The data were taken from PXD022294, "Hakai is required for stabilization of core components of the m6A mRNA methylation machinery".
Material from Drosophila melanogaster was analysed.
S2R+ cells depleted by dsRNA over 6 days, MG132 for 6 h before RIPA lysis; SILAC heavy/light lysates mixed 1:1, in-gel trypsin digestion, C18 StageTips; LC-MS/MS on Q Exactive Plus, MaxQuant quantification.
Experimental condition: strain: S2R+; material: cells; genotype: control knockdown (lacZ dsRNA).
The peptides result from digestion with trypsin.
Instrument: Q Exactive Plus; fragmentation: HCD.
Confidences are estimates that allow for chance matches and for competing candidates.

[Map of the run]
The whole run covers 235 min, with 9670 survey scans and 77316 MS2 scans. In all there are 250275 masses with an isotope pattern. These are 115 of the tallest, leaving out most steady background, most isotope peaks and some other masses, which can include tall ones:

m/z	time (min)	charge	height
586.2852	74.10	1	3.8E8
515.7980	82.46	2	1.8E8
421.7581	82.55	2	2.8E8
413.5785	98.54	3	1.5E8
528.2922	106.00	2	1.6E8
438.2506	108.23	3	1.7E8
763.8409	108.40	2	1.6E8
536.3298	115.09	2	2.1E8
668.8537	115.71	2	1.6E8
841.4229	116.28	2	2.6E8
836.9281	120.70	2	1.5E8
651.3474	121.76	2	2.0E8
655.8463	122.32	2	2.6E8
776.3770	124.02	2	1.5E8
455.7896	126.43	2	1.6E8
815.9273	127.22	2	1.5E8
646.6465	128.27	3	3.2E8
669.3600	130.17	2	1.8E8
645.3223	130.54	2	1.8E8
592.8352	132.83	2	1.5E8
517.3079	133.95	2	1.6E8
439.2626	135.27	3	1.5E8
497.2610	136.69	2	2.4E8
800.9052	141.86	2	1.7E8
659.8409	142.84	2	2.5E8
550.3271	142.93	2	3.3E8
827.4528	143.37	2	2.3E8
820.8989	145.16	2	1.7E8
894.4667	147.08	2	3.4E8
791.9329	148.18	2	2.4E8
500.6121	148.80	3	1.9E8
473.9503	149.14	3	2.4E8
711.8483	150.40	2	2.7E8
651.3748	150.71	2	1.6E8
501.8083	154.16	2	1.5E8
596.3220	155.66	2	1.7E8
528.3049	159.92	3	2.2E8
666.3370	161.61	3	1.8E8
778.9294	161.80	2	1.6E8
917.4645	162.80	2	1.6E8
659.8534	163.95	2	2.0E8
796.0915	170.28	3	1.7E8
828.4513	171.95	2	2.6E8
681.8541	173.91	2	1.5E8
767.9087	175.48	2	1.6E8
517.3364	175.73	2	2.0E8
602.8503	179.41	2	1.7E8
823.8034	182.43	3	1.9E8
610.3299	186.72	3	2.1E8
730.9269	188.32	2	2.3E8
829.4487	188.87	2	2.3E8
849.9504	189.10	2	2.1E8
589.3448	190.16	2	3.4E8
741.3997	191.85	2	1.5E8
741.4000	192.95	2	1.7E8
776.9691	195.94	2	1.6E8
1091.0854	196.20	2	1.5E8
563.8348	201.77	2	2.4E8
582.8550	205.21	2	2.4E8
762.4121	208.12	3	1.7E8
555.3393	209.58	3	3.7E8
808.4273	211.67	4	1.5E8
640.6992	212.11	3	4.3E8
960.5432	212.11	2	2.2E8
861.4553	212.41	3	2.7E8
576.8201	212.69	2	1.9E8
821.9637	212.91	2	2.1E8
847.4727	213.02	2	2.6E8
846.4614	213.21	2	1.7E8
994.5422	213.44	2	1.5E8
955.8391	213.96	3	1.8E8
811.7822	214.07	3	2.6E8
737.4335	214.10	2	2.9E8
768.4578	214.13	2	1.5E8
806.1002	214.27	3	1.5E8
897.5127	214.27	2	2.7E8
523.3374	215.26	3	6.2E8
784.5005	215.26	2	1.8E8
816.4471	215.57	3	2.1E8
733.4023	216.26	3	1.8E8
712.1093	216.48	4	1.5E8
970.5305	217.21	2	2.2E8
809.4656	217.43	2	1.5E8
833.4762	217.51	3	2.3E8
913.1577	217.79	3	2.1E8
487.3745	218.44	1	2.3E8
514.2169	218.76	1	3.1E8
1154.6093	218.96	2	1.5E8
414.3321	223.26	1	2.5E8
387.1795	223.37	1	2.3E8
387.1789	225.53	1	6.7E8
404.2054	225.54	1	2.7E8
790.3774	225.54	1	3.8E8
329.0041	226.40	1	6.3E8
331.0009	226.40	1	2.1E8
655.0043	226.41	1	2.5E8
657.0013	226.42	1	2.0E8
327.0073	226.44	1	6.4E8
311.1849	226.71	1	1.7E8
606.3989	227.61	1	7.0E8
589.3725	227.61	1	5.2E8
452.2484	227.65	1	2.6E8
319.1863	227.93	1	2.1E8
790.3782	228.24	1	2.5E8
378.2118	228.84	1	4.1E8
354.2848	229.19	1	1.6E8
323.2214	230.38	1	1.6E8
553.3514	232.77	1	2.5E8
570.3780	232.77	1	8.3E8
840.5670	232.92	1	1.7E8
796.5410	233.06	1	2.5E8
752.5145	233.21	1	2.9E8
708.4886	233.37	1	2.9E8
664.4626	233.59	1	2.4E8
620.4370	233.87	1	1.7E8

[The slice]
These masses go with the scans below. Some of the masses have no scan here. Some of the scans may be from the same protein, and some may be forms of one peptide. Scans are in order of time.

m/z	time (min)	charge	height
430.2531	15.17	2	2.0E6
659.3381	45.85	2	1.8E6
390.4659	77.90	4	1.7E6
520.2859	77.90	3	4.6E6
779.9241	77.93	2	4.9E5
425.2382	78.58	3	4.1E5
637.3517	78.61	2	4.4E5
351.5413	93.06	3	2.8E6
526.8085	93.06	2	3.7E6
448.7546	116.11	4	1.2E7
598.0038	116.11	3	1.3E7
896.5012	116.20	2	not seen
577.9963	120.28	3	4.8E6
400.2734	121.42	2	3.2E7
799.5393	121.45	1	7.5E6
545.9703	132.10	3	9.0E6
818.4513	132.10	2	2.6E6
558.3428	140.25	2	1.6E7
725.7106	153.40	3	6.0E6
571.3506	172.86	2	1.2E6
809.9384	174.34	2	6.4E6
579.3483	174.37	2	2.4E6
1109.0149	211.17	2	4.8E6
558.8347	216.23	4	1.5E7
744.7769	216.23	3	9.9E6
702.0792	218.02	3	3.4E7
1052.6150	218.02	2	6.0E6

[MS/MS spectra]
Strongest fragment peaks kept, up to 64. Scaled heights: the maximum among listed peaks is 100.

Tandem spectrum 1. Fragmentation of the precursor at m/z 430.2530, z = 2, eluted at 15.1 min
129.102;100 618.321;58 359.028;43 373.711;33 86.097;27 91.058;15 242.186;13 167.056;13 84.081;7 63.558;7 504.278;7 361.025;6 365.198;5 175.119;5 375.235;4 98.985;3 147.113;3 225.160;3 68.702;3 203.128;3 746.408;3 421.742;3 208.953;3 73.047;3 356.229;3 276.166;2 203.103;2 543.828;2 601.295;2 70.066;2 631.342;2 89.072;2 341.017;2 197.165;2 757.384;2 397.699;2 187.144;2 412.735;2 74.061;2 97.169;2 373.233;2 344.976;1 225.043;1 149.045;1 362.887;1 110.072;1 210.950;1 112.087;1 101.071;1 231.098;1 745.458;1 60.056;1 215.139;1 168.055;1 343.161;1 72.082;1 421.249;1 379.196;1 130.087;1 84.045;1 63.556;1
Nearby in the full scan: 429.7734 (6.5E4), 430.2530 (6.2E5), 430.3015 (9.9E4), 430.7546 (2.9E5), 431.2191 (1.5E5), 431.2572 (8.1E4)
Peaks accounted for: [(175.12, "y(1)"), (276.17, "y(2)"), (375.24, "y(3)"), (504.28, "y(4)"), (618.32, "y(5)"), (746.41, "y(6)"), (373.71, "y(6) 2+"), (242.19, "b(2)"), (356.23, "b(3)"), (601.30, "y(5)-NH3"), (365.20, "y(6)-NH3 2+"), (225.16, "b(2)-NH3"), (421.25, "precursor-H2O 2+"), (421.74, "precursor-NH3 2+"), (343.16, "internal NEV"), (72.08, "V immonium"), (74.06, "T immonium"), (84.05, "E-H2O immonium"), (84.08, "K-NH3 immonium"), (86.10, "L/I immonium"), (112.09, "R-NH3 immonium")]
Leading candidate: LKNEVTR (0.45) / IKNEVTR (0.45)

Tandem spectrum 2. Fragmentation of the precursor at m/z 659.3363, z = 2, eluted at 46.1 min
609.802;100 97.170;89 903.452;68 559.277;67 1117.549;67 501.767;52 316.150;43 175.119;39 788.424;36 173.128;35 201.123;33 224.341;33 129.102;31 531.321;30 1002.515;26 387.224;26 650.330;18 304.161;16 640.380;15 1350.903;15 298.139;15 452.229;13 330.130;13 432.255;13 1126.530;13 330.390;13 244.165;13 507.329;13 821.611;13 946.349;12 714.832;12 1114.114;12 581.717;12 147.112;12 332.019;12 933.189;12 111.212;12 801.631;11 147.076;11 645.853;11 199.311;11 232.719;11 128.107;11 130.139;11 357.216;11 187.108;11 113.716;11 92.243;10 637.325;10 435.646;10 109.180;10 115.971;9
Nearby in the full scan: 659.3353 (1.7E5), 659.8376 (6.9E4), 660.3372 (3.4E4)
Peaks accounted for: [(175.12, "y(1)"), (304.16, "y(2)"), (432.26, "y(3)"), (531.32, "y(4)"), (788.42, "y(6)"), (903.45, "y(7)"), (452.23, "y(7) 2+"), (1002.52, "y(8)"), (501.77, "y(8) 2+"), (1117.55, "y(9)"), (559.28, "y(9) 2+"), (609.80, "y(10) 2+"), (201.12, "b(2)"), (316.15, "b(3)"), (298.14, "b(3)-H2O"), (1126.53, "b(10)-NH3"), (173.13, "a(2)"), (650.33, "precursor-H2O 2+"), (330.13, "internal DVD")]
Leading candidate: VTDVDQEVKER (0.99)

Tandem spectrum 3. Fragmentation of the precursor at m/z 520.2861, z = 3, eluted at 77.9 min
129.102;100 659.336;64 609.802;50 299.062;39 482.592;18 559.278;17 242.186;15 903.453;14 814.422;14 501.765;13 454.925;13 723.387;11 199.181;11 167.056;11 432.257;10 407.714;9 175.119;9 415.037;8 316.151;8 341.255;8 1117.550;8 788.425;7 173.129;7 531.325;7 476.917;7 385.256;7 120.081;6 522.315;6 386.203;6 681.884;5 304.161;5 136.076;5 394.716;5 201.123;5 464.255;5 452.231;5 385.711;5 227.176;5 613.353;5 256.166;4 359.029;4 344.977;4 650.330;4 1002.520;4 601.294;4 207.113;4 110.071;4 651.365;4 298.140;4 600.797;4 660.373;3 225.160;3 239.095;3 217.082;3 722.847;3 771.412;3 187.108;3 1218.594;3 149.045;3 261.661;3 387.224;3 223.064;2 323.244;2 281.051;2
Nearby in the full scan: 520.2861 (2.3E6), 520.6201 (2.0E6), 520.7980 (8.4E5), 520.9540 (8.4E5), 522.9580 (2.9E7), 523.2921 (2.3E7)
Against scan 2, this peptide measures about 241.18 Da heavier. The peaks in common include that scan's y(6), y(7), y(7) 2+, y(8), y(8) 2+, y(9), y(9) 2+ and y(10) 2+.
Peaks accounted for: [(175.12, "y(1)"), (304.16, "y(2)"), (432.26, "y(3)"), (531.33, "y(4)"), (660.37, "y(5)"), (788.43, "y(6)"), (394.72, "y(6) 2+"), (903.45, "y(7)"), (452.23, "y(7) 2+"), (1002.52, "y(8)"), (501.77, "y(8) 2+"), (1117.55, "y(9)"), (559.28, "y(9) 2+"), (1218.59, "y(10)"), (609.80, "y(10) 2+"), (659.34, "y(11) 2+"), (723.39, "y(12) 2+"), (482.59, "y(12) 3+"), (242.19, "b(2)"), (341.26, "b(3)"), (385.71, "y(6)-H2O 2+"), (386.20, "y(6)-NH3 2+"), (600.80, "y(10)-H2O 2+"), (601.29, "y(10)-NH3 2+"), (650.33, "y(11)-H2O 2+"), (225.16, "b(2)-NH3"), (323.24, "b(3)-H2O"), (173.13, "internal VT-CO"), (201.12, "internal VT"), (217.08, "internal TD"), (298.14, "internal VTD-H2O"), (316.15, "internal VTD")]
Leading candidate: LKVTDVDQEVKER (0.99)

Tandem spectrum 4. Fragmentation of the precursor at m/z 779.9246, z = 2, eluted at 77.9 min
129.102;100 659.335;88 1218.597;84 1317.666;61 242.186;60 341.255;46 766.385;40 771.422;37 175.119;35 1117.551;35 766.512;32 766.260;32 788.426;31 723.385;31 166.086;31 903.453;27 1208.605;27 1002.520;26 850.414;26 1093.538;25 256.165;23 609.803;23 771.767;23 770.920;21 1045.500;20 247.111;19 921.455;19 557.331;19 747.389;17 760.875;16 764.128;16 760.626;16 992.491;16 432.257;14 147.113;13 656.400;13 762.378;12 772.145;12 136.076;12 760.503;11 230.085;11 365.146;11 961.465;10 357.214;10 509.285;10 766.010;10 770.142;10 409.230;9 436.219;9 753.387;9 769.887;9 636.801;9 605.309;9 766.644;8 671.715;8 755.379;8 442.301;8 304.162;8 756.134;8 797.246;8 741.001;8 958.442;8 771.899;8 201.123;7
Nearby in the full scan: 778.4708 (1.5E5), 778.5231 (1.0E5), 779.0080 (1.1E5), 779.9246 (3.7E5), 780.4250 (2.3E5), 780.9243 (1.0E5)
Same neutral mass as scan 3, in a different charge state and at about the same time. Recurring here: that scan's y(6), y(7), y(8), y(9), y(10), y(10) 2+, y(11) 2+ and y(12) 2+.
Peaks accounted for: [(175.12, "y(1)"), (304.16, "y(2)"), (432.26, "y(3)"), (788.43, "y(6)"), (903.45, "y(7)"), (1002.52, "y(8)"), (1117.55, "y(9)"), (1218.60, "y(10)"), (609.80, "y(10) 2+"), (1317.67, "y(11)"), (659.34, "y(11) 2+"), (723.39, "y(12) 2+"), (242.19, "b(2)"), (341.26, "b(3)"), (442.30, "b(4)"), (557.33, "b(5)"), (656.40, "b(6)"), (771.42, "b(7)"), (770.92, "precursor-H2O 2+"), (201.12, "internal VT"), (357.21, "internal EVK")]
Leading candidate: LKVTDVDQEVKER (0.99)

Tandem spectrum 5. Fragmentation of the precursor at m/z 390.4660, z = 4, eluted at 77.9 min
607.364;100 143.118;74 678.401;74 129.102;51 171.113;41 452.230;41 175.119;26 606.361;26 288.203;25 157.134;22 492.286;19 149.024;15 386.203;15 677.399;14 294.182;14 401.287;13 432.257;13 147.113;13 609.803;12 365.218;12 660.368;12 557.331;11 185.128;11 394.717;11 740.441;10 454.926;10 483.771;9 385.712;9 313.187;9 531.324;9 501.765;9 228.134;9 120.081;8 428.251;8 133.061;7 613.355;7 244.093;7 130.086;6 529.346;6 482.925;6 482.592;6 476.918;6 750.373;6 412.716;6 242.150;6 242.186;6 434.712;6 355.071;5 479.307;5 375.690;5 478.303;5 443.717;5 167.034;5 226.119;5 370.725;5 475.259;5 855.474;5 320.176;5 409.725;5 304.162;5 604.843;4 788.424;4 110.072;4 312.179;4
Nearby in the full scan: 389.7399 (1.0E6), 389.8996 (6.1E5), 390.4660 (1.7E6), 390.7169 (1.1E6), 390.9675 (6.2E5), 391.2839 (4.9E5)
The same neutral mass as scan 4, in a different charge state and at about the same time. Recurring here: that scan's b(2), b(5), y(1), y(2), y(3), y(6) and y(10) 2+.
Peaks accounted for: [(175.12, "y(1)"), (304.16, "y(2)"), (432.26, "y(3)"), (531.32, "y(4)"), (660.37, "y(5)"), (788.42, "y(6)"), (394.72, "y(6) 2+"), (452.23, "y(7) 2+"), (501.77, "y(8) 2+"), (609.80, "y(10) 2+"), (482.59, "y(12) 3+"), (242.19, "b(2)"), (557.33, "b(5)"), (385.71, "y(6)-H2O 2+"), (443.72, "y(7)-NH3 2+"), (482.93, "y(12) 3+ M+1")]
Leading candidate: LKVTDVDQEVKER (0.99)

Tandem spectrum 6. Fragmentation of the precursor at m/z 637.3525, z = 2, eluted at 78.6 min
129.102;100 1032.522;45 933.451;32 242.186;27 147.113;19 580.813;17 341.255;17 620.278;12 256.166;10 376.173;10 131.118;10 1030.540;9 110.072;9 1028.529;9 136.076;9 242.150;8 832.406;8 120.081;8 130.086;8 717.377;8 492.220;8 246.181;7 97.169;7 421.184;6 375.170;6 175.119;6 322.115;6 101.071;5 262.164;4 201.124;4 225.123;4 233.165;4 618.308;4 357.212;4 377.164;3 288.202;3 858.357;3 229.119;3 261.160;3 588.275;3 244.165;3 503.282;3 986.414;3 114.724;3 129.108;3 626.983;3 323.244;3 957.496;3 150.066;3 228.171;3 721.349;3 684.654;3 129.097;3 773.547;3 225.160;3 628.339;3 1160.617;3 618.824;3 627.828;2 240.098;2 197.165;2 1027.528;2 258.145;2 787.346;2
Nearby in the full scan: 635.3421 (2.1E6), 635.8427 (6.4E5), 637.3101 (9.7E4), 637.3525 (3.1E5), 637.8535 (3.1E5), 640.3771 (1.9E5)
Compared with scan 4, the neutral mass is about 285.14 Da lighter. Shared peaks include that scan's b(2) and b(3). Moved by the same mass: scan 4's y(3) to 147.11 (y(1) here), y(6) to 503.28 (y(4) here), y(7) to 618.31 (y(5) here), y(8) to 717.38 (y(6) here), y(9) to 832.41 (y(7) here).
Peaks accounted for: [(147.11, "y(1)"), (246.18, "y(2)"), (503.28, "y(4)"), (618.31, "y(5)"), (717.38, "y(6)"), (832.41, "y(7)"), (933.45, "y(8)"), (1032.52, "y(9)"), (1160.62, "y(10)"), (580.81, "y(10) 2+"), (242.19, "b(2)"), (341.26, "b(3)"), (1028.53, "b(9)"), (129.10, "y(1)-H2O"), (130.09, "y(1)-NH3"), (228.17, "y(2)-H2O"), (357.21, "y(3)-H2O"), (225.16, "b(2)-NH3"), (323.24, "b(3)-H2O"), (201.12, "internal VT"), (229.12, "internal EV"), (101.07, "Q immonium")]
Leading candidate: LKVTDVDQEVK (0.99)

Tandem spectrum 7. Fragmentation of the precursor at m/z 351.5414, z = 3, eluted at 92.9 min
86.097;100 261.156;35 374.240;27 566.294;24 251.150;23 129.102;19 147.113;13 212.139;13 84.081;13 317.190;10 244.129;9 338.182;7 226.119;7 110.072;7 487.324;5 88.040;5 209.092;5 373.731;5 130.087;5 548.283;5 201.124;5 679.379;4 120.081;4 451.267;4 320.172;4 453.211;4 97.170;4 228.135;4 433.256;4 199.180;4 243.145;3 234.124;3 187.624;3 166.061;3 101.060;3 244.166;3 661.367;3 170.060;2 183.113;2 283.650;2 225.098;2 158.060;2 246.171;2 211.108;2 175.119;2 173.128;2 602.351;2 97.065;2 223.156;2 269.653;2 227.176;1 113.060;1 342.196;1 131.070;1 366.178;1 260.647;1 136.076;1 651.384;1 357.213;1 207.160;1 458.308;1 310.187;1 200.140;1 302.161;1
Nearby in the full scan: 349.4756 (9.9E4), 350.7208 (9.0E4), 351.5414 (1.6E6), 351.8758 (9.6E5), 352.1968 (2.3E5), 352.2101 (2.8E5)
Peaks accounted for: [(147.11, "y(1)"), (261.16, "y(2)"), (374.24, "y(3)"), (187.62, "y(3) 2+"), (487.32, "y(4)"), (244.17, "y(4) 2+"), (602.35, "y(5)"), (251.15, "b(2)"), (338.18, "b(3)"), (451.27, "b(4)"), (566.29, "b(5)"), (283.65, "b(5) 2+"), (679.38, "b(6)"), (129.10, "y(1)-H2O"), (130.09, "y(1)-NH3"), (243.15, "y(2)-H2O"), (244.13, "y(2)-NH3"), (357.21, "y(3)-NH3"), (320.17, "b(3)-H2O"), (433.26, "b(4)-H2O"), (548.28, "b(5)-H2O"), (661.37, "b(6)-H2O"), (223.16, "a(2)"), (310.19, "a(3)"), (651.38, "a(6)"), (173.13, "internal SL-CO"), (183.11, "internal SL-H2O"), (199.18, "internal LI-CO"), (200.14, "internal IN-CO"), (201.12, "internal SL"), (225.10, "internal HS"), (227.18, "internal LI"), (228.14, "internal IN"), (453.21, "internal HSLD"), (84.08, "K-NH3 immonium"), (86.10, "L/I immonium"), (88.04, "D immonium"), (110.07, "H immonium")]
Leading candidate: LHSLDLINK (0.99)

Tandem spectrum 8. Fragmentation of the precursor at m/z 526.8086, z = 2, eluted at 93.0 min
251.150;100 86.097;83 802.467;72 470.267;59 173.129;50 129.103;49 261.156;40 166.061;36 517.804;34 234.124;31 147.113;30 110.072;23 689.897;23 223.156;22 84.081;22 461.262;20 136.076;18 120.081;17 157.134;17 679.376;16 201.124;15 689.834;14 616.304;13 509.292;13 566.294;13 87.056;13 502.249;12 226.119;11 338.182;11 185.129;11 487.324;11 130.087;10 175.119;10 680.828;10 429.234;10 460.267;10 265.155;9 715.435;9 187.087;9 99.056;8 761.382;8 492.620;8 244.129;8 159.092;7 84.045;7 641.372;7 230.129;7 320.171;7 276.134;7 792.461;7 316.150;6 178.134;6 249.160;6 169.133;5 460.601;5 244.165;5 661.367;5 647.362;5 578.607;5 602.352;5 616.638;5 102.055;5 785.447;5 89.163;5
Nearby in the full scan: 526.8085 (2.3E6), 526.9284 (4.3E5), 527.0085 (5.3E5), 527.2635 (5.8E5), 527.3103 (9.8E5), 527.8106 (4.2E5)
Same neutral mass as scan 7, at another charge and at about the same time. Recurring here: scan 7's b(3), b(5), b(6), y(1), y(2), y(4), y(4) 2+ and y(5).
Peaks accounted for: [(147.11, "y(1)"), (261.16, "y(2)"), (487.32, "y(4)"), (244.17, "y(4) 2+"), (602.35, "y(5)"), (715.44, "y(6)"), (802.47, "y(7)"), (470.27, "y(8) 2+"), (251.15, "b(2)"), (338.18, "b(3)"), (566.29, "b(5)"), (679.38, "b(6)"), (792.46, "b(7)"), (129.10, "y(1)-H2O"), (130.09, "y(1)-NH3"), (244.13, "y(2)-NH3"), (785.45, "y(7)-NH3"), (461.26, "y(8)-H2O 2+"), (320.17, "b(3)-H2O"), (661.37, "b(6)-H2O"), (223.16, "a(2)"), (517.80, "precursor-H2O 2+"), (173.13, "internal SL-CO"), (201.12, "internal SL"), (316.15, "internal SLD"), (429.23, "internal SLDL"), (84.08, "K-NH3 immonium"), (86.10, "L/I immonium"), (87.06, "N immonium"), (110.07, "H immonium")]
Leading candidate: LHSLDLINK (0.99)

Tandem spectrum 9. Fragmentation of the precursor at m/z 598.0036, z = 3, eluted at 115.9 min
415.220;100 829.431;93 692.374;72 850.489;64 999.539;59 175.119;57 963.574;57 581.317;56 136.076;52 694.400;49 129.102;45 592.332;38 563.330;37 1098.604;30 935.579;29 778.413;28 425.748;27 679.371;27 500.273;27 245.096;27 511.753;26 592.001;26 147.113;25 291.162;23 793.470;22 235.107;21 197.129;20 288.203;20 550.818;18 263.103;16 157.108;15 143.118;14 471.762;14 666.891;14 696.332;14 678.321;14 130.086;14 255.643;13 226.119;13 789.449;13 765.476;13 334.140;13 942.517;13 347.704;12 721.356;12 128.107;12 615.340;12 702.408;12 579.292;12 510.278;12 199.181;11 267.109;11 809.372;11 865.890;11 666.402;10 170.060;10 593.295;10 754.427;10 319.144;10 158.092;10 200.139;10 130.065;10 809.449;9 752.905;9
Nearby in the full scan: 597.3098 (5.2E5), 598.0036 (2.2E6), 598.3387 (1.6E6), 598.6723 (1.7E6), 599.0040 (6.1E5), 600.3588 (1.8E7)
Peaks accounted for: [(175.12, "y(1)"), (288.20, "y(2)"), (563.33, "y(4)"), (692.37, "y(5)"), (829.43, "y(6)"), (415.22, "y(6) 2+"), (942.52, "y(7)"), (471.76, "y(7) 2+"), (999.54, "y(8)"), (500.27, "y(8) 2+"), (1098.60, "y(9)"), (754.43, "y(13) 2+"), (510.28, "b(4)"), (255.64, "b(4) 2+"), (581.32, "b(5)"), (291.16, "b(5) 2+"), (694.40, "b(6)"), (347.70, "b(6) 2+"), (793.47, "b(7)"), (850.49, "b(8)"), (425.75, "b(8) 2+"), (963.57, "b(9)"), (550.82, "b(10) 2+"), (615.34, "b(11) 2+"), (679.37, "b(12) 2+"), (752.91, "b(13) 2+"), (809.45, "b(14) 2+"), (157.11, "y(1)-H2O"), (158.09, "y(1)-NH3"), (666.40, "a(6)"), (765.48, "a(7)"), (935.58, "a(9)"), (592.00, "precursor-H2O 3+"), (592.33, "precursor-NH3 3+"), (226.12, "internal QP"), (267.11, "internal HE")]
Leading candidate: RQPQALVGIHEQFLR (0.99)

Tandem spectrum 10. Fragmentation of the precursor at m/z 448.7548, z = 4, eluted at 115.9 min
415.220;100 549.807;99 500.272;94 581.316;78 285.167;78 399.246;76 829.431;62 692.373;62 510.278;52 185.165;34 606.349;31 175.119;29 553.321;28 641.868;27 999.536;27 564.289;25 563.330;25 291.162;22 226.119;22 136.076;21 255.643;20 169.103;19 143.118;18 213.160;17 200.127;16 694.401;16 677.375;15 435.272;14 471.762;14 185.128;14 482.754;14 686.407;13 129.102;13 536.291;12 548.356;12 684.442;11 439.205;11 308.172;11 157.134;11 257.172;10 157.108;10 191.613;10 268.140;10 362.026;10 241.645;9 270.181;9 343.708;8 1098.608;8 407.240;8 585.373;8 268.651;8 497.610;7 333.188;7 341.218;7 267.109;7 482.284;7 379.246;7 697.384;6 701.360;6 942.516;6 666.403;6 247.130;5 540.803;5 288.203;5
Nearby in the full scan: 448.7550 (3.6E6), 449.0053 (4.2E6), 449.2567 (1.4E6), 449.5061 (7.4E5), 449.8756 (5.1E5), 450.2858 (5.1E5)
Same neutral mass as scan 9, in a different charge state and at about the same time. Recurring here: scan 9's y(5), y(6), y(6) 2+, y(7), y(7) 2+, y(8), y(8) 2+ and y(9).
Peaks accounted for: [(175.12, "y(1)"), (288.20, "y(2)"), (435.27, "y(3)"), (563.33, "y(4)"), (692.37, "y(5)"), (829.43, "y(6)"), (415.22, "y(6) 2+"), (942.52, "y(7)"), (471.76, "y(7) 2+"), (999.54, "y(8)"), (500.27, "y(8) 2+"), (1098.61, "y(9)"), (549.81, "y(9) 2+"), (606.35, "y(10) 2+"), (641.87, "y(11) 2+"), (285.17, "b(2)"), (191.61, "b(3) 2+"), (510.28, "b(4)"), (255.64, "b(4) 2+"), (581.32, "b(5)"), (291.16, "b(5) 2+"), (694.40, "b(6)"), (157.11, "y(1)-H2O"), (540.80, "y(9)-H2O 2+"), (697.38, "y(12)-NH3 2+"), (268.14, "b(2)-NH3"), (247.13, "b(4)-NH3 2+"), (564.29, "b(5)-NH3"), (677.38, "b(6)-NH3"), (257.17, "a(2)"), (482.28, "a(4)"), (553.32, "a(5)"), (666.40, "a(6)"), (157.13, "internal AL-CO"), (185.13, "internal AL"), (185.17, "internal LV-CO"), (213.16, "internal LV"), (226.12, "internal QP"), (267.11, "internal HE"), (270.18, "internal LVG"), (308.17, "internal GIH"), (341.22, "internal ALVG"), (407.24, "internal VGIH")]
Leading candidate: RQPQALVGIHEQFLR (0.99)

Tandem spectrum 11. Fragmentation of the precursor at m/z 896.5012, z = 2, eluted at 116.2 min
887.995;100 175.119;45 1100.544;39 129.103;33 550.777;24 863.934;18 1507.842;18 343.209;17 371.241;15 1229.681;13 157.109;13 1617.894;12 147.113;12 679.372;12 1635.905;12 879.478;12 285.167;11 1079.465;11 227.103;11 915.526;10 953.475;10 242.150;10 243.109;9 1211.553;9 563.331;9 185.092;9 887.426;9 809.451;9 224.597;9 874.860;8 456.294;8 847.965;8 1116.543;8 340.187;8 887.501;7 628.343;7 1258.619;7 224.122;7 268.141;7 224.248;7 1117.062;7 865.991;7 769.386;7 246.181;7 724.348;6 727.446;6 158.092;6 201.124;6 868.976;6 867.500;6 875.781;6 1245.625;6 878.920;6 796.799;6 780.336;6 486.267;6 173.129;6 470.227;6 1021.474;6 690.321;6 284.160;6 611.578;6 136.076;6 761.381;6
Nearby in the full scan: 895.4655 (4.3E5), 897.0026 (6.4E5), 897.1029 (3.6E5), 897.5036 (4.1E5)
The same neutral mass as scan 9, in a different charge state and at about the same time. Recurring here: scan 9's b(12) 2+, b(14) 2+, y(1) and y(4).
Peaks accounted for: [(175.12, "y(1)"), (563.33, "y(4)"), (1507.84, "y(13)"), (1635.91, "y(14)"), (285.17, "b(2)"), (1229.68, "b(11)"), (679.37, "b(12) 2+"), (1617.89, "b(14)"), (809.45, "b(14) 2+"), (157.11, "y(1)-H2O"), (158.09, "y(1)-NH3"), (268.14, "b(2)-NH3"), (887.50, "precursor-H2O 2+"), (888.00, "precursor-NH3 2+")]
Leading candidate: RQPQALVGIHEQFLR (0.90)

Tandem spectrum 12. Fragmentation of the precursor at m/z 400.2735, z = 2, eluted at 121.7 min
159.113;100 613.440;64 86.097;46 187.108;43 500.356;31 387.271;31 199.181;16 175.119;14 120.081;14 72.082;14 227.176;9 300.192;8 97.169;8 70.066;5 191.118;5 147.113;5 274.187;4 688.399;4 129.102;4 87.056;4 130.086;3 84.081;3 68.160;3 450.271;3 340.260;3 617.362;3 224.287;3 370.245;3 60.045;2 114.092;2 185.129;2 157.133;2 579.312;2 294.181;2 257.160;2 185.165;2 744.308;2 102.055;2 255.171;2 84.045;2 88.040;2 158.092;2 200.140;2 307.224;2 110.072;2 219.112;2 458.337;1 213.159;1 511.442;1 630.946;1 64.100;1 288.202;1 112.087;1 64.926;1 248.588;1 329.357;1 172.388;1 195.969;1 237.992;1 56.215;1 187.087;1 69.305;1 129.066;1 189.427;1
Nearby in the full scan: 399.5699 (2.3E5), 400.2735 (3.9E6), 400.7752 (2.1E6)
Peaks accounted for: [(175.12, "y(1)"), (274.19, "y(2)"), (387.27, "y(3)"), (500.36, "y(4)"), (613.44, "y(5)"), (307.22, "y(5) 2+"), (187.11, "b(2)"), (300.19, "b(3)"), (158.09, "y(1)-NH3"), (257.16, "y(2)-NH3"), (370.25, "y(3)-NH3"), (60.05, "a(1)"), (159.11, "a(2)"), (185.17, "internal VL-CO"), (199.18, "internal LI-CO"), (213.16, "internal VL"), (227.18, "internal LI"), (340.26, "internal LIL"), (72.08, "V immonium"), (86.10, "L/I immonium"), (112.09, "R-NH3 immonium")]
Leading candidate: SVLILVR (0.99)

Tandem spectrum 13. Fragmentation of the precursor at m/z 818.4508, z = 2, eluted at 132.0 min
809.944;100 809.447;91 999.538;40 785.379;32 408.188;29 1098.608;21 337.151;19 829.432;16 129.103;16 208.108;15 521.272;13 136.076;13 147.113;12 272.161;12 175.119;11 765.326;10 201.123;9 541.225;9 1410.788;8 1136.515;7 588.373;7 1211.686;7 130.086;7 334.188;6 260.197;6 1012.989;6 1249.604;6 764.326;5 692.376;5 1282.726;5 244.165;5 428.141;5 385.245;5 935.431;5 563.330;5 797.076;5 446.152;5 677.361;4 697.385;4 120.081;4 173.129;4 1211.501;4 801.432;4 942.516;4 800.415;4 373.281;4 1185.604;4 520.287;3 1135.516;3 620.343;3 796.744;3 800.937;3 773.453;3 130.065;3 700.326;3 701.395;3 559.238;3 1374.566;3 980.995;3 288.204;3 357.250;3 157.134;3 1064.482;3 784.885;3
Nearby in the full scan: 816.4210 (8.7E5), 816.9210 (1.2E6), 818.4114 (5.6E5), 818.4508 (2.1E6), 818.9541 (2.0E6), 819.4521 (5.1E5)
Compared with scan 9, the neutral mass is about 156.10 Da lighter. Recurring here: scan 9's y(1), y(2), y(4), y(5), y(6), y(7), y(8) and y(9).
Peaks accounted for: [(175.12, "y(1)"), (288.20, "y(2)"), (563.33, "y(4)"), (692.38, "y(5)"), (829.43, "y(6)"), (942.52, "y(7)"), (999.54, "y(8)"), (1098.61, "y(9)"), (1211.69, "y(10)"), (1282.73, "y(11)"), (1410.79, "y(12)"), (697.39, "y(12)-NH3 2+"), (208.11, "b(2)-H2O"), (337.15, "b(3)-NH3"), (408.19, "b(4)-NH3"), (520.29, "b(5)-H2O"), (521.27, "b(5)-NH3"), (620.34, "b(6)-NH3"), (677.36, "b(7)-NH3"), (809.45, "precursor-H2O 2+"), (809.94, "precursor-NH3 2+"), (120.08, "F immonium")]
Leading candidate: QPQALVGIHEQFLR (0.99)

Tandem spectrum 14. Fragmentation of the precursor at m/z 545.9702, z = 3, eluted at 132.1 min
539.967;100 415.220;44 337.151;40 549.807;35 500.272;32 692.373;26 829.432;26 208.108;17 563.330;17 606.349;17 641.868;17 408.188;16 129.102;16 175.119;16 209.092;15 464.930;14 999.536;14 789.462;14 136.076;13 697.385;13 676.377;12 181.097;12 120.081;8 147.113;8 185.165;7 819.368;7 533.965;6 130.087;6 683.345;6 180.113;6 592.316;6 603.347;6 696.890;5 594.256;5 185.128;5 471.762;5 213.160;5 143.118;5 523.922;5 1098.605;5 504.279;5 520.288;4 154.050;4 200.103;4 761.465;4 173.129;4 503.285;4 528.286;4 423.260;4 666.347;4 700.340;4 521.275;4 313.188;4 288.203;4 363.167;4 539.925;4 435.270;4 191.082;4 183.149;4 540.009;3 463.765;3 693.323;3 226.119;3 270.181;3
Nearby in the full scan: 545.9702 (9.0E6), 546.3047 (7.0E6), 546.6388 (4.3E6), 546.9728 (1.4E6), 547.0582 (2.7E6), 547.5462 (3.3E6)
Same neutral mass as scan 13, at another charge and at about the same time. Shared peaks include scan 13's y(1), y(2), y(4), y(5), y(6), y(8) and y(9).
Peaks accounted for: [(175.12, "y(1)"), (288.20, "y(2)"), (435.27, "y(3)"), (563.33, "y(4)"), (692.37, "y(5)"), (829.43, "y(6)"), (415.22, "y(6) 2+"), (471.76, "y(7) 2+"), (999.54, "y(8)"), (500.27, "y(8) 2+"), (1098.61, "y(9)"), (549.81, "y(9) 2+"), (606.35, "y(10) 2+"), (641.87, "y(11) 2+"), (503.29, "y(13) 3+"), (226.12, "b(2)"), (696.89, "y(12)-H2O 2+"), (697.39, "y(12)-NH3 2+"), (208.11, "b(2)-H2O"), (209.09, "b(2)-NH3"), (337.15, "b(3)-NH3"), (408.19, "b(4)-NH3"), (520.29, "b(5)-H2O"), (521.28, "b(5)-NH3"), (676.38, "b(7)-H2O"), (789.46, "b(8)-H2O"), (463.77, "b(9)-H2O 2+"), (528.29, "b(10)-H2O 2+"), (592.32, "b(11)-H2O 2+"), (666.35, "b(12)-NH3 2+"), (539.97, "precursor-H2O 3+"), (185.13, "internal AL"), (185.17, "internal LV-CO"), (200.10, "internal QA"), (213.16, "internal LV"), (270.18, "internal LVG"), (313.19, "internal QAL"), (120.08, "F immonium")]
Leading candidate: QPQALVGIHEQFLR (0.99)

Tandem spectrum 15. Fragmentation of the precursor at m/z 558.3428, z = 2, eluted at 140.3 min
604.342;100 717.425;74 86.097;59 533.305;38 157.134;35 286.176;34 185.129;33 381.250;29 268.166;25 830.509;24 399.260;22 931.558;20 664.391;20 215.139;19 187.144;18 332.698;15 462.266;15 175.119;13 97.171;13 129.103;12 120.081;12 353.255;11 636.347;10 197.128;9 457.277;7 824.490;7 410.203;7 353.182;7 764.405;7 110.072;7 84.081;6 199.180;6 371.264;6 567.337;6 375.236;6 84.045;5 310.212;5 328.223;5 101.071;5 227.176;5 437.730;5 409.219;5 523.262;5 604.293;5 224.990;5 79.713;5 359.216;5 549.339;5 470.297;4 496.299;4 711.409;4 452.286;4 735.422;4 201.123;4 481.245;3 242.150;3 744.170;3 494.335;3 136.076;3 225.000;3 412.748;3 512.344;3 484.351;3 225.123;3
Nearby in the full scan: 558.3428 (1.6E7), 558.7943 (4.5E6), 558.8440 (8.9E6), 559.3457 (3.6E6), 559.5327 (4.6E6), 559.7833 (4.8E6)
Peaks accounted for: [(175.12, "y(1)"), (375.24, "y(3)"), (462.27, "y(4)"), (533.31, "y(5)"), (604.34, "y(6)"), (717.43, "y(7)"), (359.22, "y(7) 2+"), (830.51, "y(8)"), (931.56, "y(9)"), (185.13, "b(2)"), (286.18, "b(3)"), (399.26, "b(4)"), (512.34, "b(5)"), (457.28, "y(9)-H2O 2+"), (268.17, "b(3)-H2O"), (381.25, "b(4)-H2O"), (494.34, "b(5)-H2O"), (157.13, "a(2)"), (371.26, "a(4)"), (484.35, "a(5)"), (549.34, "precursor-H2O 2+"), (187.14, "internal LT-CO"), (197.13, "internal LT-H2O"), (201.12, "internal SL"), (215.14, "internal LT"), (310.21, "internal LTL-H2O"), (328.22, "internal LTL"), (86.10, "L/I immonium")]
Leading candidate: ALTLIAASSLR (0.99)
Probable co-eluting peptide: LIKPSIGDLAPALAHR (3+, m/z 558.00): b(2) 227.18, y(4) 496.30, y(5) 567.34, y(6) 664.39, y(7) 735.42, b(8) 824.49

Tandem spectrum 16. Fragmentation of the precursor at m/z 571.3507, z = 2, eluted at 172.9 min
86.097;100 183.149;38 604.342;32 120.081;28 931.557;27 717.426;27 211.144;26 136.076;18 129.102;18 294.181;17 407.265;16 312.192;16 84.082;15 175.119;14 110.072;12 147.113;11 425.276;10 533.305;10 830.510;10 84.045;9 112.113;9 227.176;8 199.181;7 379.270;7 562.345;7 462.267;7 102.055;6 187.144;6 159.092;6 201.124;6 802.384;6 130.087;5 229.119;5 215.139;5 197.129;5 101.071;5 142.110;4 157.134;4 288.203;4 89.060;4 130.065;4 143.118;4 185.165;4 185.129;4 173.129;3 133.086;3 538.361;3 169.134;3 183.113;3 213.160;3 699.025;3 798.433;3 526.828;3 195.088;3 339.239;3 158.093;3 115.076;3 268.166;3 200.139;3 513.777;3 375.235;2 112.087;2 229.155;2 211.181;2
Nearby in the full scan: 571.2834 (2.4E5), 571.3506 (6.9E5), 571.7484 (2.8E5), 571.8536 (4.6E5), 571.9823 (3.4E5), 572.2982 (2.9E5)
Relative to scan 15, the neutral mass is about 26.02 Da heavier. Recurring here: that scan's y(1), y(3), y(4), y(5), y(6), y(7), y(8) and y(9). Moved by the same mass: that scan's b(2) to 211.14, b(3) to 312.19, b(4) to 425.28, b(5) to 538.36.
Peaks accounted for: [(175.12, "y(1)"), (288.20, "y(2)"), (375.24, "y(3)"), (462.27, "y(4)"), (533.31, "y(5)"), (604.34, "y(6)"), (717.43, "y(7)"), (830.51, "y(8)"), (931.56, "y(9)"), (211.14, "b(2)"), (312.19, "b(3)"), (425.28, "b(4)"), (538.36, "b(5)"), (158.09, "y(1)-NH3"), (294.18, "b(3)-H2O"), (407.27, "b(4)-H2O"), (183.15, "a(2)"), (562.35, "precursor-H2O 2+"), (157.13, "internal IA-CO"), (173.13, "internal SL-CO"), (183.11, "internal SL-H2O"), (185.13, "internal IA"), (187.14, "internal LT-CO"), (197.13, "internal LT-H2O"), (199.18, "internal LI-CO"), (201.12, "internal SL"), (215.14, "internal LT"), (227.18, "internal LI"), (86.10, "L/I immonium"), (112.09, "R-NH3 immonium")]
Leading candidate: (+26)-ALTLIAASSLR (0.85)

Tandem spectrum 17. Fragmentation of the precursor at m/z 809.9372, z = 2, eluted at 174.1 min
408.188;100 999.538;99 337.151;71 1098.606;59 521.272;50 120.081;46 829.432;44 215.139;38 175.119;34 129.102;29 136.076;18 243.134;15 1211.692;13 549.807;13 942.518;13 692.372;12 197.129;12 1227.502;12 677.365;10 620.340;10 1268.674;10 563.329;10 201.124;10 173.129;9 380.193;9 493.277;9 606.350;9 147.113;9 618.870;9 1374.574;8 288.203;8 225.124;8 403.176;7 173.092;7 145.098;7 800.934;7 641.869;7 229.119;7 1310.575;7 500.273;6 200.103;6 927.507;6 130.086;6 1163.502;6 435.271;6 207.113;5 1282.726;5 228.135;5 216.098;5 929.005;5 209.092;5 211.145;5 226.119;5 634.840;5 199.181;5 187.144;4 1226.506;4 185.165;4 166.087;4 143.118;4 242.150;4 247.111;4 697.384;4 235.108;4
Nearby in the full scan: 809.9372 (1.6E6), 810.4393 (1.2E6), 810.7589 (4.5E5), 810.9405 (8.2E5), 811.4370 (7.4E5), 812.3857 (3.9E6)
Against scan 13, the neutral mass is about 17.03 Da lighter. Shared peaks include that scan's y(4), y(5), y(6), y(7), y(8), y(9), y(10) and y(11).
Peaks accounted for: [(175.12, "y(1)"), (288.20, "y(2)"), (435.27, "y(3)"), (563.33, "y(4)"), (692.37, "y(5)"), (829.43, "y(6)"), (942.52, "y(7)"), (999.54, "y(8)"), (500.27, "y(8) 2+"), (1098.61, "y(9)"), (549.81, "y(9) 2+"), (1211.69, "y(10)"), (606.35, "y(10) 2+"), (1282.73, "y(11)"), (641.87, "y(11) 2+"), (209.09, "b(2)"), (337.15, "b(3)"), (408.19, "b(4)"), (521.27, "b(5)"), (620.34, "b(6)"), (677.37, "b(7)"), (927.51, "b(9)"), (697.38, "y(12)-NH3 2+"), (380.19, "a(4)"), (493.28, "a(5)"), (800.93, "precursor-H2O 2+"), (200.10, "internal QA"), (226.12, "internal PQ"), (120.08, "F immonium")]
Leading candidate: (pyro)-QPQALVGIHEQFLR (0.99)

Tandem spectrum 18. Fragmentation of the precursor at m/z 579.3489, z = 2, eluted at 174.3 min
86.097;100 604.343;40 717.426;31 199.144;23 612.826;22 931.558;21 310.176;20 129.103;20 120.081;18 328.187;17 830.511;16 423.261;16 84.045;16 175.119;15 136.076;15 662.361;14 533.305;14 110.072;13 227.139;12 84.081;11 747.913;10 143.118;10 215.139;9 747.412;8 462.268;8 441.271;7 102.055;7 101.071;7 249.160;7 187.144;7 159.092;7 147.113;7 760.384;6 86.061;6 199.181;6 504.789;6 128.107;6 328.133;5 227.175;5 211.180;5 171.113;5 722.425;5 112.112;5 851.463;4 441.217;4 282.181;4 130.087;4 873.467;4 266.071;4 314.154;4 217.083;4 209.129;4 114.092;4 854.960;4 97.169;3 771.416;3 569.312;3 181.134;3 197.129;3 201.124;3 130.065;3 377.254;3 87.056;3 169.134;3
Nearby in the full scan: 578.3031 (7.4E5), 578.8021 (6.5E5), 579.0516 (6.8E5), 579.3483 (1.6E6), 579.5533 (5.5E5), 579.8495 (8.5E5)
Against scan 15, the neutral mass is about 42.01 Da heavier. Recurring here: scan 15's y(1), y(4), y(5), y(6), y(7), y(8) and y(9). Shifted by that mass: that scan's b(2) to 227.14, b(3) to 328.19, b(4) to 441.27.
Peaks accounted for: [(175.12, "y(1)"), (462.27, "y(4)"), (533.31, "y(5)"), (604.34, "y(6)"), (717.43, "y(7)"), (830.51, "y(8)"), (931.56, "y(9)"), (227.14, "b(2)"), (328.19, "b(3)"), (441.27, "b(4)"), (209.13, "b(2)-H2O"), (310.18, "b(3)-H2O"), (423.26, "b(4)-H2O"), (86.06, "a(1)"), (199.14, "a(2)"), (187.14, "internal LT-CO"), (197.13, "internal LT-H2O"), (199.18, "internal LI-CO"), (201.12, "internal SL"), (215.14, "internal LT"), (227.18, "internal LI"), (86.10, "L/I immonium")]
Leading candidate: (ac)-ALTLIAASSLR (0.85)

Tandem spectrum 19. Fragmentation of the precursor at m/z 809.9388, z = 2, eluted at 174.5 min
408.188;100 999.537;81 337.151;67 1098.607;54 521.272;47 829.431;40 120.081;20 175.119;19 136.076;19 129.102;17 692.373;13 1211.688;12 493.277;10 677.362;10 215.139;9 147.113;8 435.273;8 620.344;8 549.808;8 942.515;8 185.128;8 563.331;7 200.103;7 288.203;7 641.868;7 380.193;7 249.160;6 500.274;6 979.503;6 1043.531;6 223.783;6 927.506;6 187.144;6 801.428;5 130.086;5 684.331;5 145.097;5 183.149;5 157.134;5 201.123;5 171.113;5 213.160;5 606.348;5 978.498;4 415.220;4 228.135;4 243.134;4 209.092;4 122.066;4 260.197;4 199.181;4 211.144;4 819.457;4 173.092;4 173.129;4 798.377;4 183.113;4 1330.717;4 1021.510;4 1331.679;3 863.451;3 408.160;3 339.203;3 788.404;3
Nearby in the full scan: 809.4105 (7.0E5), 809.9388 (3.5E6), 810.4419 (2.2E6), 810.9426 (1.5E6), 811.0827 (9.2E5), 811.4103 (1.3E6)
Same precursor as scan 17 and at about the same time. The peaks in common include scan 17's y(7), y(8), y(8) 2+, y(9), y(9) 2+, y(10), y(10) 2+ and y(11) 2+.
Peaks accounted for: [(175.12, "y(1)"), (288.20, "y(2)"), (435.27, "y(3)"), (563.33, "y(4)"), (692.37, "y(5)"), (829.43, "y(6)"), (942.52, "y(7)"), (999.54, "y(8)"), (500.27, "y(8) 2+"), (1098.61, "y(9)"), (549.81, "y(9) 2+"), (1211.69, "y(10)"), (606.35, "y(10) 2+"), (641.87, "y(11) 2+"), (209.09, "b(2)"), (337.15, "b(3)"), (408.19, "b(4)"), (521.27, "b(5)"), (620.34, "b(6)"), (677.36, "b(7)"), (927.51, "b(9)"), (1331.68, "b(12)"), (380.19, "a(4)"), (493.28, "a(5)"), (801.43, "precursor-NH3 2+"), (157.13, "internal AL-CO"), (171.11, "internal GI"), (185.13, "internal AL"), (200.10, "internal QA"), (213.16, "internal LV"), (120.08, "F immonium")]
Leading candidate: (pyro)-QPQALVGIHEQFLR (0.99)

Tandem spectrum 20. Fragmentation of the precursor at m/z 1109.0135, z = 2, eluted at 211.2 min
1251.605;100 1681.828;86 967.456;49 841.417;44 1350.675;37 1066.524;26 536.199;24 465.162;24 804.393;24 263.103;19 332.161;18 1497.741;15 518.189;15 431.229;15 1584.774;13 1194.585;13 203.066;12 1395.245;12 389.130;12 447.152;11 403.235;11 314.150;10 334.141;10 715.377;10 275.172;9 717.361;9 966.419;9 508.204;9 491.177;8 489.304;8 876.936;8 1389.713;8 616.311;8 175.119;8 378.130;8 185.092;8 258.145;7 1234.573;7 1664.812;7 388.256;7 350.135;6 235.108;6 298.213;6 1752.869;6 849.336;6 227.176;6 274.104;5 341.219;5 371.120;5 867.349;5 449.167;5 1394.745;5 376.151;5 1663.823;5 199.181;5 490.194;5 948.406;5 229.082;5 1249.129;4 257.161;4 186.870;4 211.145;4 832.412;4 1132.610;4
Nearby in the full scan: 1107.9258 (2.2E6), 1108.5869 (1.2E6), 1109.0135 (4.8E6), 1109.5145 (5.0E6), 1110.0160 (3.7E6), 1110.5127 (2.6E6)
Peaks accounted for: [(275.17, "y(2)"), (388.26, "y(3)"), (489.30, "y(4)"), (717.36, "y(5)"), (804.39, "y(6)"), (967.46, "y(7)"), (1066.52, "y(8)"), (1194.59, "y(9)"), (1251.61, "y(10)"), (1350.68, "y(11)"), (1497.74, "y(12)"), (1584.77, "y(13)"), (1681.83, "y(14)"), (841.42, "y(14) 2+"), (1752.87, "y(15)"), (876.94, "y(15) 2+"), (203.07, "b(2)"), (350.14, "b(3)"), (465.16, "b(4)"), (536.20, "b(5)"), (867.35, "b(8)"), (966.42, "b(9)"), (257.16, "y(2)-H2O"), (258.15, "y(2)-NH3"), (1234.57, "y(10)-NH3"), (1663.82, "y(14)-H2O"), (1664.81, "y(14)-NH3"), (832.41, "y(14)-H2O 2+"), (447.15, "b(4)-H2O"), (518.19, "b(5)-H2O"), (849.34, "b(8)-H2O"), (948.41, "b(9)-H2O"), (508.20, "a(5)"), (185.09, "internal PS"), (235.11, "internal SF"), (263.10, "internal DF"), (314.15, "internal PSF-H2O"), (332.16, "internal PSF"), (334.14, "internal FDA"), (378.13, "internal DFD"), (431.23, "internal PSFV"), (449.17, "internal DFDA"), (616.31, "internal PSFVGQ")]
Leading candidate: SDFDAPSFVGQVYSC(nem)TLQK (0.99)

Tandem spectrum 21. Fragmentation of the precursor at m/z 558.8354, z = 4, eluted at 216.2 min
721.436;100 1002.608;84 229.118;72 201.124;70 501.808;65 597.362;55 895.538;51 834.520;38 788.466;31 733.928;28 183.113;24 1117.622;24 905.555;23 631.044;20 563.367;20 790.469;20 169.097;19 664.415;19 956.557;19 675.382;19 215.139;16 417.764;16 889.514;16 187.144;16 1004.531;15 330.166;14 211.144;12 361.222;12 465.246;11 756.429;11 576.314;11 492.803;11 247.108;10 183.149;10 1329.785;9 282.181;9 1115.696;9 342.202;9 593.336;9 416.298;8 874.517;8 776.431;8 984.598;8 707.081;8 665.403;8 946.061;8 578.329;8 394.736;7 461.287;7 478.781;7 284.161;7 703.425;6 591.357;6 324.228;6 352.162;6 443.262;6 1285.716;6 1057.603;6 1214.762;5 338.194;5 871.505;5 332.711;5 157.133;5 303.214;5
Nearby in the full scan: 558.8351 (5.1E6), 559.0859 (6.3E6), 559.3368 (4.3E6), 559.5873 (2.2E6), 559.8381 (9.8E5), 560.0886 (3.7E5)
Peaks accounted for: [(303.21, "y(2)"), (416.30, "y(3)"), (563.37, "y(4)"), (664.42, "y(5)"), (332.71, "y(5) 2+"), (721.44, "y(6)"), (361.22, "y(6) 2+"), (834.52, "y(7)"), (417.76, "y(7) 2+"), (905.56, "y(8)"), (1002.61, "y(9)"), (501.81, "y(9) 2+"), (1115.70, "y(10)"), (1214.76, "y(11)"), (1329.79, "y(12)"), (665.40, "y(12) 2+"), (733.93, "y(13) 2+"), (790.47, "y(14) 2+"), (895.54, "y(16) 2+"), (597.36, "y(16) 3+"), (946.06, "y(17) 2+"), (631.04, "y(17) 3+"), (707.08, "y(19) 3+"), (229.12, "b(2)"), (342.20, "b(3)"), (1117.62, "b(10)"), (703.43, "y(6)-H2O"), (984.60, "y(9)-H2O"), (492.80, "y(9)-H2O 2+"), (443.26, "b(8)-H2O 2+"), (956.56, "b(18)-H2O 2+"), (201.12, "a(2)"), (169.10, "internal PA"), (183.15, "internal PI-CO"), (187.14, "internal LT-CO"), (211.14, "internal PI"), (215.14, "internal LT"), (282.18, "internal LPA"), (324.23, "internal PIL"), (330.17, "internal DLT"), (352.16, "internal HDV"), (461.29, "internal PILH"), (465.25, "internal LHDV"), (576.31, "internal PILHD"), (675.38, "internal PILHDV")]
Leading candidate: IDLTPILHDVLPALGTFLRK (0.99)

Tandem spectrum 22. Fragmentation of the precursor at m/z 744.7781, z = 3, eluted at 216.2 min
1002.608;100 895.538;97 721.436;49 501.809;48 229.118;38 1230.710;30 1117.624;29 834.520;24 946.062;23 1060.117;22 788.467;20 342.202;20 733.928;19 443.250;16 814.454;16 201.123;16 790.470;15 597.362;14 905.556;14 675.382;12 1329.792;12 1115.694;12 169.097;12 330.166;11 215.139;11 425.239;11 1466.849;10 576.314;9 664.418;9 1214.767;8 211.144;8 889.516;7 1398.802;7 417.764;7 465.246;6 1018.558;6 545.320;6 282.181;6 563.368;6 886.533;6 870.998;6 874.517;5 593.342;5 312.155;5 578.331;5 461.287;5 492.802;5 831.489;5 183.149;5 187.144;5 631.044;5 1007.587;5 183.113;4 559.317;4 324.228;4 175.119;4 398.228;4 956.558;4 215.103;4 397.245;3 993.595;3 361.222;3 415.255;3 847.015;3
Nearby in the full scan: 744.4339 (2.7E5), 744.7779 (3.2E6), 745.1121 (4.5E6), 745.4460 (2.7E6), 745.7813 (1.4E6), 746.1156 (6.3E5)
Same neutral mass as scan 21, at another charge and at about the same time. Shared peaks include scan 21's y(10), y(11), y(12), y(13) 2+, y(14) 2+, y(16) 2+, y(17) 2+ and y(17) 3+.
Peaks accounted for: [(563.37, "y(4)"), (664.42, "y(5)"), (721.44, "y(6)"), (361.22, "y(6) 2+"), (834.52, "y(7)"), (417.76, "y(7) 2+"), (905.56, "y(8)"), (1002.61, "y(9)"), (501.81, "y(9) 2+"), (1115.69, "y(10)"), (1214.77, "y(11)"), (1329.79, "y(12)"), (1466.85, "y(13)"), (733.93, "y(13) 2+"), (790.47, "y(14) 2+"), (847.02, "y(15) 2+"), (895.54, "y(16) 2+"), (946.06, "y(17) 2+"), (631.04, "y(17) 3+"), (1060.12, "y(19) 2+"), (229.12, "b(2)"), (342.20, "b(3)"), (443.25, "b(4)"), (1018.56, "b(9)"), (1117.62, "b(10)"), (559.32, "b(10) 2+"), (1230.71, "b(11)"), (1398.80, "b(13)"), (492.80, "y(9)-H2O 2+"), (886.53, "y(16)-H2O 2+"), (993.60, "y(18)-H2O 2+"), (425.24, "b(4)-H2O"), (956.56, "b(18)-H2O 2+"), (201.12, "a(2)"), (415.26, "a(4)"), (169.10, "internal PA"), (183.15, "internal PI-CO"), (187.14, "internal LT-CO"), (211.14, "internal PI"), (215.10, "internal DV"), (215.14, "internal LT"), (282.18, "internal LPA"), (312.16, "internal DLT-H2O"), (324.23, "internal PIL"), (330.17, "internal DLT"), (461.29, "internal PILH"), (465.25, "internal LHDV"), (576.31, "internal PILHD"), (675.38, "internal PILHDV")]
Leading candidate: IDLTPILHDVLPALGTFLRK (0.99)

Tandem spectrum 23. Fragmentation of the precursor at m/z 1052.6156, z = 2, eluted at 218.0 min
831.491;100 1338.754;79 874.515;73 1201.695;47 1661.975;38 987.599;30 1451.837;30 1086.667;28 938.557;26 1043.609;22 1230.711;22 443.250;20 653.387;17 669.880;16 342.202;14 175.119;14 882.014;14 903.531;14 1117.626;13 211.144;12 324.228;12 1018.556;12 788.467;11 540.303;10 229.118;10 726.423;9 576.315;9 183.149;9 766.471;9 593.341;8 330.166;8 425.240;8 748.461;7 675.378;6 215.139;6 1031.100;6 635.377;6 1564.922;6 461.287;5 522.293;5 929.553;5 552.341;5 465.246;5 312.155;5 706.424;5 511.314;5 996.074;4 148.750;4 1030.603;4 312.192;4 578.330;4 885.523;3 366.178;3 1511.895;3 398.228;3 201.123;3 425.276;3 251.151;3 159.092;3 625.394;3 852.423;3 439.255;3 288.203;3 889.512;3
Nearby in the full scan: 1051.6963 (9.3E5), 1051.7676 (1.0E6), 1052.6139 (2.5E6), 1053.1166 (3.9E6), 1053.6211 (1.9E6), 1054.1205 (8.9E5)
Against scan 22, the neutral mass is about 128.10 Da lighter. Recurring here: scan 22's b(2), b(3), b(4), b(9), b(10) and b(11). Shifted by that mass: scan 22's y(6) to 593.34 (y(5) here), y(7) to 706.42 (y(6) here), y(9) to 874.52 (y(8) here), y(10) to 987.60 (y(9) here), y(11) to 1086.67 (y(10) here).
Peaks accounted for: [(175.12, "y(1)"), (288.20, "y(2)"), (593.34, "y(5)"), (706.42, "y(6)"), (874.52, "y(8)"), (987.60, "y(9)"), (1086.67, "y(10)"), (1201.70, "y(11)"), (1338.75, "y(12)"), (669.88, "y(12) 2+"), (1451.84, "y(13)"), (726.42, "y(13) 2+"), (1564.92, "y(14)"), (1661.98, "y(15)"), (831.49, "y(15) 2+"), (882.01, "y(16) 2+"), (938.56, "y(17) 2+"), (996.07, "y(18) 2+"), (229.12, "b(2)"), (342.20, "b(3)"), (443.25, "b(4)"), (540.30, "b(5)"), (653.39, "b(6)"), (766.47, "b(7)"), (903.53, "b(8)"), (1018.56, "b(9)"), (1117.63, "b(10)"), (1230.71, "b(11)"), (1511.90, "b(14)"), (576.32, "y(5)-NH3"), (929.55, "y(17)-H2O 2+"), (425.24, "b(4)-H2O"), (522.29, "b(5)-H2O"), (635.38, "b(6)-H2O"), (748.46, "b(7)-H2O"), (885.52, "b(8)-H2O"), (201.12, "a(2)"), (625.39, "a(6)"), (1043.61, "precursor-H2O 2+"), (183.15, "internal PI-CO"), (211.14, "internal PI"), (215.14, "internal LT"), (251.15, "internal LH"), (312.16, "internal DLT-H2O"), (312.19, "internal LTP"), (324.23, "internal PIL"), (330.17, "internal DLT"), (366.18, "internal LHD"), (425.28, "internal LTPI"), (461.29, "internal PILH"), (465.25, "internal LHDV")]
Leading candidate: IDLTPILHDVLPALGTFLR (0.99)

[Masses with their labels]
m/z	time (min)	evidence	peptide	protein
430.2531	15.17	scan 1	LKNEVTR (I or L uncertain)	Cand1
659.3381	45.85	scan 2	VTDVDQEVKER	Cand1
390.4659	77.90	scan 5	LKVTDVDQEVKER	Cand1
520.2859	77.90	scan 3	LKVTDVDQEVKER	Cand1
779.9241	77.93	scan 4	LKVTDVDQEVKER	Cand1
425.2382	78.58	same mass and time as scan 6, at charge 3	LKVTDVDQEVK	Cand1
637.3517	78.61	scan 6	LKVTDVDQEVK	Cand1
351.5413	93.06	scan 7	LHSLDLINK	Cand1
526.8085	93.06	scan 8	LHSLDLINK	Cand1
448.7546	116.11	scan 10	RQPQALVGIHEQFLR	Cand1
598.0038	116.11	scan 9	RQPQALVGIHEQFLR	Cand1
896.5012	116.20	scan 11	RQPQALVGIHEQFLR	Cand1
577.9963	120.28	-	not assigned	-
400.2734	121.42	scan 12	SVLILVR	Cand1
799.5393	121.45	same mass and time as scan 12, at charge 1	SVLILVR	Cand1
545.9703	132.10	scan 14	QPQALVGIHEQFLR	Cand1
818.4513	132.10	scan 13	QPQALVGIHEQFLR	Cand1
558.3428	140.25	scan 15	ALTLIAASSLR	Cand1
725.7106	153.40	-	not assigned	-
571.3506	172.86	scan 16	(+26)-ALTLIAASSLR	Cand1
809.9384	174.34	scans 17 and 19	(pyro)-QPQALVGIHEQFLR	Cand1
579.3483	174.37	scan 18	(ac)-ALTLIAASSLR	Cand1
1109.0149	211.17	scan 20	SDFDAPSFVGQVYSC(nem)TLQK	Cand1
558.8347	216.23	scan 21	IDLTPILHDVLPALGTFLRK	Cand1
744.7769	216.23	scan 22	IDLTPILHDVLPALGTFLRK	Cand1
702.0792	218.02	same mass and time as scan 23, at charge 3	IDLTPILHDVLPALGTFLR	Cand1
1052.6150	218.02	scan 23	IDLTPILHDVLPALGTFLR	Cand1

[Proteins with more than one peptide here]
- Scans 1, 2, 3, 4, 5, 6, 7, 8, 9, 10, 11, 12, 13, 14, 15, 16, 17, 18, 19, 20, 21, 22 and 23: 12 peptides of Cullin-associated NEDD8-dissociated protein 1 (Cand1, Q9VKY2). These scans cover residues 556-587, 618-624, 630-660, 667-675 and 721-742 of its 1248 residues.